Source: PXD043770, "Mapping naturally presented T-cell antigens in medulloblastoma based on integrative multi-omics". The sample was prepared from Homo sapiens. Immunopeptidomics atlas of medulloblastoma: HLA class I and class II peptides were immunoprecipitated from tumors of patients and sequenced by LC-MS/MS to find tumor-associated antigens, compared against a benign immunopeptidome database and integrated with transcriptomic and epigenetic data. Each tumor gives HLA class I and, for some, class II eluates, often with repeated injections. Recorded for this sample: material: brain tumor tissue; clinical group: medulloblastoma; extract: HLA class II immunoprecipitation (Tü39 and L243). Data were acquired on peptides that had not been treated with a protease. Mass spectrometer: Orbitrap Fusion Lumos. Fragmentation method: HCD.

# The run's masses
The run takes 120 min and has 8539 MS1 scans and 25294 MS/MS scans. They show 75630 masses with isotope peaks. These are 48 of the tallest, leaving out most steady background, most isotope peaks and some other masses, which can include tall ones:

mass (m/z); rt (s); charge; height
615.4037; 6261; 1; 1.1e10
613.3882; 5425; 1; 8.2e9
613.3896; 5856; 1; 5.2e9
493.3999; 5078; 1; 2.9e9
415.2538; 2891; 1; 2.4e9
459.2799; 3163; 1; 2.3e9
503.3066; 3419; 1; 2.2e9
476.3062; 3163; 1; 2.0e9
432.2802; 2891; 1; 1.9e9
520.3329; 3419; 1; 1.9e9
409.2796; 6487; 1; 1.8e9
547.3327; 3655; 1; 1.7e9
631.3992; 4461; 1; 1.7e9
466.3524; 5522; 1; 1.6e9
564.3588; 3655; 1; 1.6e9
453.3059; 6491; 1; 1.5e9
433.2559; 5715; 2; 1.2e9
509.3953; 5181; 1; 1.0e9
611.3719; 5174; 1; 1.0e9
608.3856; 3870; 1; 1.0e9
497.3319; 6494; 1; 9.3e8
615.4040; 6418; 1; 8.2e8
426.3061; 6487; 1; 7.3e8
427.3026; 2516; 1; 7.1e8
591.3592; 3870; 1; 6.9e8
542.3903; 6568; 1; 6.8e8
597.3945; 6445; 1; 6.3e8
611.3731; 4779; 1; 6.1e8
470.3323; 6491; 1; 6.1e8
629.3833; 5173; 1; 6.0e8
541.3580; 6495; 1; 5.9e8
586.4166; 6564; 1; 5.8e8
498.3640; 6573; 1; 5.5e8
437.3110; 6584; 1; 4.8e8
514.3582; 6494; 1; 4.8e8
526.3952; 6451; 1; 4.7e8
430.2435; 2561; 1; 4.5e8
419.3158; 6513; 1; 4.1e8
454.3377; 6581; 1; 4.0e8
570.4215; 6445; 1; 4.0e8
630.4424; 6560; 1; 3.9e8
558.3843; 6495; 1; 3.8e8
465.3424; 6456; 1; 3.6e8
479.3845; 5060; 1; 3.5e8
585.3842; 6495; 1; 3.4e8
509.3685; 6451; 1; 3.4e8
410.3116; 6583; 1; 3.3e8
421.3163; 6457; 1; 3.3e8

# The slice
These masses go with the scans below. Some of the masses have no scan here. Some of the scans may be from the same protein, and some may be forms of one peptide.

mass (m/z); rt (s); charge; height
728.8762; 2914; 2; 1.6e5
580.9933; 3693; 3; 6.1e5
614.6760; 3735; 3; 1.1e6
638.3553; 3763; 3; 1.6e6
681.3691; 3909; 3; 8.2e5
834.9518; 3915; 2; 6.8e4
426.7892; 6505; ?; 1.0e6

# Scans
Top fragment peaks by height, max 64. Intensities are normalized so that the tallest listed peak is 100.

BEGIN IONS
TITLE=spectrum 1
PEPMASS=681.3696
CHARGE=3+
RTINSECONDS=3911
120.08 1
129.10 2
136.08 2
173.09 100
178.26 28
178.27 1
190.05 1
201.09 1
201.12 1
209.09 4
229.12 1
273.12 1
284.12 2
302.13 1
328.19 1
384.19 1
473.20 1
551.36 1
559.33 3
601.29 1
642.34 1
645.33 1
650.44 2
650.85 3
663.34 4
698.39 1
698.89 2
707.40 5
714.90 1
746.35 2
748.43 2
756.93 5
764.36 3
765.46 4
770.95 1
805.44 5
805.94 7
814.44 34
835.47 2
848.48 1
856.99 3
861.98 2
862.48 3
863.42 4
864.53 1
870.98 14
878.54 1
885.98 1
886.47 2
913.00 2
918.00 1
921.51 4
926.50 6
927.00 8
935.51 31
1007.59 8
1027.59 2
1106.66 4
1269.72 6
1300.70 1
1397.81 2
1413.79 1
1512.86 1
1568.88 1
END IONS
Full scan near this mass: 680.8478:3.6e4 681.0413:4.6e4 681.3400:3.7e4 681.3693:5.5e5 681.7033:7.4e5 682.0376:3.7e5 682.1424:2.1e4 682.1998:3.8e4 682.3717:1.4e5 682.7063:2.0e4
Sequences that fit:
1. EATGNKYVPRAILVDLEPG [0.99]
Source protein: Tubulin beta-2B chain (TUBB2B, Q9BVA1)
Identified fragments: {"173.09": "y2 +PG", "921.51": "y17^2+", "201.09": "b2 +EA", "302.13": "b3 +T", "473.20": "b5 +GN", "601.29": "b6 +K", "764.36": "b7 +Y", "863.42": "b8 +V", "1300.70": "b12", "650.85": "b12^2+", "1413.79": "b13 +L", "707.40": "b13^2+", "1512.86": "b14 +V", "756.93": "b14^2+", "814.44": "b15^2+ +D", "870.98": "b16^2+ +L", "935.51": "b17^2+ +E", "913.00": "y17-NH3^2+", "284.12": "b3-H2O", "746.35": "b7-H2O", "642.34": "b12-NH3^2+", "698.39": "b13-H2O^2+", "805.44": "b15-H2O^2+", "861.98": "b16-H2O^2+", "927.00": "b17-NH3^2+", "201.12": "int(DL-CO)", "229.12": "int(DL)", "273.12": "int(TGN)", "328.19": "int(LVD)", "551.36": "int(PRAIL)", "650.44": "int(PRAILV)", "136.08": "immonium Y", "698.89": "b13-H2O^2+ M+1", "805.94": "b15-H2O^2+ M+1", "862.48": "b16-H2O^2+ M+1"}

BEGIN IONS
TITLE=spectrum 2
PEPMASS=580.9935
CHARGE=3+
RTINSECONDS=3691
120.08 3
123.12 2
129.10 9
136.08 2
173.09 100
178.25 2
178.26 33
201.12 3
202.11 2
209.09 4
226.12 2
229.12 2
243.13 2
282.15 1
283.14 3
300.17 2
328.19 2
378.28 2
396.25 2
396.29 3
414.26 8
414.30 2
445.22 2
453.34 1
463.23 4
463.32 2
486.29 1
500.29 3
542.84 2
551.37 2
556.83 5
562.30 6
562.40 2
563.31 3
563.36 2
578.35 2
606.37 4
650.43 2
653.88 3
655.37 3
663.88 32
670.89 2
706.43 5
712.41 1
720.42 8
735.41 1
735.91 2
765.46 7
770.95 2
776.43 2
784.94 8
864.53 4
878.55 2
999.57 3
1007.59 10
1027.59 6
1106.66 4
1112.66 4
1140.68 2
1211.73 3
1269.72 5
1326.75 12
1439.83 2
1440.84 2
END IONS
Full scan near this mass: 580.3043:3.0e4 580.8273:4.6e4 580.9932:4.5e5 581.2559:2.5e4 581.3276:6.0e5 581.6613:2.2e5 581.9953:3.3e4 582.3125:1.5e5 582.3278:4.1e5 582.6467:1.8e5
Relative to scan 1, this peptide measures about 301.13 Da lighter. Shared peaks include scan 1's y2. Moved by the same mass, divided by the ion's charge: scan 1's b6 to 300.17 (b3 here), b7 to 463.23 (b4 here), b8 to 562.30 (b5 here), b12 to 999.57 (b9 here), b12^2+ to 500.29 (b9^2+ here).
Sequences that fit:
1. GNKYVPRAILVDLEPG [0.99]
Source protein: Tubulin beta-2B chain (TUBB2B, Q9BVA1) (or a close relative)
Identified fragments: {"173.09": "y2 +PG", "300.17": "b3 +GNK", "463.23": "b4 +Y", "562.30": "b5 +V", "999.57": "b9", "500.29": "b9^2+", "1112.66": "b10 +L", "556.83": "b10^2+", "1211.73": "b11 +V", "606.37": "b11^2+", "1326.75": "b12 +D", "663.88": "b12^2+", "1439.83": "b13 +L", "720.42": "b13^2+", "784.94": "b14^2+ +E", "282.15": "b3-H2O", "283.14": "b3-NH3", "445.22": "b4-H2O", "655.37": "b12-NH3^2+", "776.43": "b14-NH3^2+", "201.12": "int(DL-CO)", "229.12": "int(DL)", "243.13": "int(LE)", "328.19": "int(LVD)", "551.37": "int(PRAIL)", "650.43": "int(PRAILV)", "136.08": "immonium Y", "1440.84": "b13 M+1"}

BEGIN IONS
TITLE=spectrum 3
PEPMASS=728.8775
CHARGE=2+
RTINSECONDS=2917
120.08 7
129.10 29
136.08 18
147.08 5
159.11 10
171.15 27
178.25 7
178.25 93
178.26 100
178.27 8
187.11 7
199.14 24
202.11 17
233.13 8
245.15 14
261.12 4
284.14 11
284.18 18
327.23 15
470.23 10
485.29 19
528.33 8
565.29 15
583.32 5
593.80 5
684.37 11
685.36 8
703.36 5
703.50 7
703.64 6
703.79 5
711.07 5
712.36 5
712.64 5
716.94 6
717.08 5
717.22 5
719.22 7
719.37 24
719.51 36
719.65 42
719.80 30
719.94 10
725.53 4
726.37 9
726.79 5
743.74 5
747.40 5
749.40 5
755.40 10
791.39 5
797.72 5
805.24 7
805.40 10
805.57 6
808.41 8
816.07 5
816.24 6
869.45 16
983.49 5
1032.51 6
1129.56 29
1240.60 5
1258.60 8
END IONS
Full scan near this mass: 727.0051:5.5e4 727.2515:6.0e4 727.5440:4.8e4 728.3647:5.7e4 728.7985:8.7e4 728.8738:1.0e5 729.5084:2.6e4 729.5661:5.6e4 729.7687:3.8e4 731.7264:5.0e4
Sequences that fit:
1. VVEPYNATLSVHQ [0.99]
Source protein: Tubulin beta-2B chain (TUBB2B, Q9BVA1) (or a close relative)
Identified fragments: {"147.08": "y1 +Q", "284.14": "y2 +H", "470.23": "y4 +SV", "583.32": "y5 +L", "684.37": "y6 +T", "755.40": "y7 +A", "869.45": "y8 +N", "1032.51": "y9 +Y", "1129.56": "y10 +P", "565.29": "y10^2+", "1258.60": "y11 +E", "199.14": "b2 +VV", "1240.60": "y11-H2O", "171.15": "a2", "136.08": "immonium Y"}

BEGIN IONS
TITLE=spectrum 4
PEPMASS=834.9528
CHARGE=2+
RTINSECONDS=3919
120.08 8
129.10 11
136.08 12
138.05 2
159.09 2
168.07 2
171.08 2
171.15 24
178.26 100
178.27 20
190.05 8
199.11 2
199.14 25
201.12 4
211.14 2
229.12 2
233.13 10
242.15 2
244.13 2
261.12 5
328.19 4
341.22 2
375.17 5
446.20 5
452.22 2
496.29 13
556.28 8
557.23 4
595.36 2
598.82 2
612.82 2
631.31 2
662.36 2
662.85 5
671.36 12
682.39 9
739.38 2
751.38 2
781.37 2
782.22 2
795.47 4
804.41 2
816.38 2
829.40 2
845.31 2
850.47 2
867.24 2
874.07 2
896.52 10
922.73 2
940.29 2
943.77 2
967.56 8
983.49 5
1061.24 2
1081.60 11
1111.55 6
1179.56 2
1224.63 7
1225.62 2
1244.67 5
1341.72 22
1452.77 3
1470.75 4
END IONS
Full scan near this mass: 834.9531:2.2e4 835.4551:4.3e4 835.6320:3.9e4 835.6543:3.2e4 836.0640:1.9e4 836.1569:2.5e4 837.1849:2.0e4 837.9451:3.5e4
Against scan 3, this peptide measures about 212.15 Da heavier. Shared peaks include scan 3's b2. Shifted by that mass: that scan's y2 to 496.29 (y4 here), y4 to 682.39 (y6 here), y5 to 795.47 (y7 here), y6 to 896.52 (y8 here), y7 to 967.56 (y9 here).
Sequences that fit:
1. VVEPYNATLSVHQLV [0.99]
Source protein: Tubulin beta-2B chain (TUBB2B, Q9BVA1) (or a close relative)
Identified fragments: {"496.29": "y4", "595.36": "y5 +V", "682.39": "y6 +S", "795.47": "y7 +L", "896.52": "y8 +T", "967.56": "y9 +A", "1081.60": "y10 +N", "1244.67": "y11 +Y", "1341.72": "y12 +P", "671.36": "y12^2+", "1470.75": "y13 +E", "199.14": "b2 +VV", "328.19": "b3 +E", "341.22": "y3-H2O", "662.36": "y12-H2O^2+", "662.85": "y12-NH3^2+", "171.15": "a2", "201.12": "int(LS)", "229.12": "int(VE)", "233.13": "int(PY-CO)", "242.15": "int(QL)", "261.12": "int(PY)", "375.17": "int(PYN)", "446.20": "int(PYNA)", "452.22": "int(SVHQ)", "136.08": "immonium Y"}

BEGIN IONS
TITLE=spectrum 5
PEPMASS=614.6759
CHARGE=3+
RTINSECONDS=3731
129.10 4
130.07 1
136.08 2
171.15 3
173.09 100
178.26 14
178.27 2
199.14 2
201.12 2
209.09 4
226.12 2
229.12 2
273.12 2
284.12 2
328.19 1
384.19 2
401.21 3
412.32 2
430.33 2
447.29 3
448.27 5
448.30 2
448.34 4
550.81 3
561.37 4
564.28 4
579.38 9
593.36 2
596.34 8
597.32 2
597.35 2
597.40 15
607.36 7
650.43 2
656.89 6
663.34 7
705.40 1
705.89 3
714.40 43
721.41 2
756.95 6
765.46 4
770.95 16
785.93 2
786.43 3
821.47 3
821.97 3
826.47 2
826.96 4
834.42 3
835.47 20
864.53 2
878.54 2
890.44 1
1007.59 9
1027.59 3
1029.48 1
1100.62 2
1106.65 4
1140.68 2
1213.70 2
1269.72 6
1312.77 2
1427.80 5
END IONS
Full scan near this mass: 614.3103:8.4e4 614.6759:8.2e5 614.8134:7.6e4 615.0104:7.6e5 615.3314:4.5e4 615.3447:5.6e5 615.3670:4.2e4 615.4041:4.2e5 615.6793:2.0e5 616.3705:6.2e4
Compared with scan 2, this peptide measures about 101.05 Da heavier. The peaks in common include that scan's y2. Shifted by that mass, divided by the ion's charge: that scan's b3 to 401.21 (b4 here), b4 to 564.28 (b5 here), b5 to 663.34 (b6 here), b9 to 1100.62 (b10 here), b9^2+ to 550.81 (b10^2+ here).
Sequences that fit:
1. TGNKYVPRAILVDLEPG [0.99]
Source protein: Tubulin beta-2B chain (TUBB2B, Q9BVA1)
Identified fragments: {"173.09": "y2 +PG", "721.41": "y13^2+", "273.12": "b3 +TGN", "401.21": "b4 +K", "564.28": "b5 +Y", "663.34": "b6 +V", "1100.62": "b10", "550.81": "b10^2+", "1213.70": "b11 +L", "607.36": "b11^2+", "1312.77": "b12 +V", "656.89": "b12^2+", "1427.80": "b13 +D", "714.40": "b13^2+", "770.95": "b14^2+ +L", "835.47": "b15^2+ +E", "284.12": "y3-H2O", "384.19": "b4-NH3", "705.40": "b13-H2O^2+", "705.89": "b13-NH3^2+", "826.47": "b15-H2O^2+", "826.96": "b15-NH3^2+", "201.12": "int(DL-CO)", "229.12": "int(DL)", "328.19": "int(LVD)", "650.43": "int(PRAILV)", "136.08": "immonium Y"}

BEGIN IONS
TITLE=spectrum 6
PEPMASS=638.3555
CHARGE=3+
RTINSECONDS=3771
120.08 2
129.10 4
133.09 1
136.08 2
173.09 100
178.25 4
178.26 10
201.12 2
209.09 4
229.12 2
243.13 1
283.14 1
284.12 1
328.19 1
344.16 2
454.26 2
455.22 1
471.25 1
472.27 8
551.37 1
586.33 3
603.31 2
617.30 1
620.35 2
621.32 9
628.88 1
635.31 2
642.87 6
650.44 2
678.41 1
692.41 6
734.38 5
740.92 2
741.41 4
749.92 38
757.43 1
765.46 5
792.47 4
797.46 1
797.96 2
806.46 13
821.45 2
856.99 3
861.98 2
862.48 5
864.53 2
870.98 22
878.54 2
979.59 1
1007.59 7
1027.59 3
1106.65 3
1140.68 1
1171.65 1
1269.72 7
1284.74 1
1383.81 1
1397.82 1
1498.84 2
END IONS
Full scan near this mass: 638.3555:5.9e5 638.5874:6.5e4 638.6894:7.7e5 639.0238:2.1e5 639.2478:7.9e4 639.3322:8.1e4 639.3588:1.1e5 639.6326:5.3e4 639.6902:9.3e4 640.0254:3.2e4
Against scan 5, this peptide measures about 71.04 Da heavier. Shifted by that mass, divided by the ion's charge: that scan's b3 to 344.16 (b4 here), b5 to 635.31 (b6 here), b6 to 734.38 (b7 here), b10 to 1171.65 (b11 here), b10^2+ to 586.33 (b11^2+ here).
Sequences that fit:
1. ATGNKYVPRAILVDLEPG [0.99]
Source protein: Tubulin beta-2B chain (TUBB2B, Q9BVA1)
Identified fragments: {"173.09": "b2 +AT", "344.16": "b4 +GN", "635.31": "b6 +KY", "734.38": "b7 +V", "1171.65": "b11", "586.33": "b11^2+", "1284.74": "b12 +L", "642.87": "b12^2+", "1383.81": "b13 +V", "692.41": "b13^2+", "1498.84": "b14 +D", "749.92": "b14^2+", "806.46": "b15^2+ +L", "870.98": "b16^2+ +E", "284.12": "y3-H2O", "455.22": "b5-NH3", "617.30": "b6-H2O", "740.92": "b14-H2O^2+", "741.41": "b14-NH3^2+", "797.46": "b15-H2O^2+", "797.96": "b15-NH3^2+", "861.98": "b16-H2O^2+", "862.48": "b16-NH3^2+", "201.12": "int(DL-CO)", "229.12": "int(DL)", "243.13": "int(LE)", "328.19": "int(LVD)", "551.37": "int(PRAIL)", "650.44": "int(PRAILV)", "136.08": "immonium Y"}

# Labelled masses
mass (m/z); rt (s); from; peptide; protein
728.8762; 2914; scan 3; VVEPYNATLSVHQ; TUBB2B (or a close relative)
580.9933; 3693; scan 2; GNKYVPRAILVDLEPG; TUBB2B (or a close relative)
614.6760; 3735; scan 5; TGNKYVPRAILVDLEPG; TUBB2B
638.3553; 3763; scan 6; ATGNKYVPRAILVDLEPG; TUBB2B
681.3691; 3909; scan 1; EATGNKYVPRAILVDLEPG; TUBB2B
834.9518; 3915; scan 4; VVEPYNATLSVHQLV; TUBB2B (or a close relative)
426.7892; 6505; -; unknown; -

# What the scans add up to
- Scans 1, 2, 3, 4, 5 and 6: 6 peptides of Tubulin beta-2B chain (TUBB2B, Q9BVA1). These scans cover residues 53-71 and 179-193 of its 445 residues. 3 of the peptides could also come from a close relative.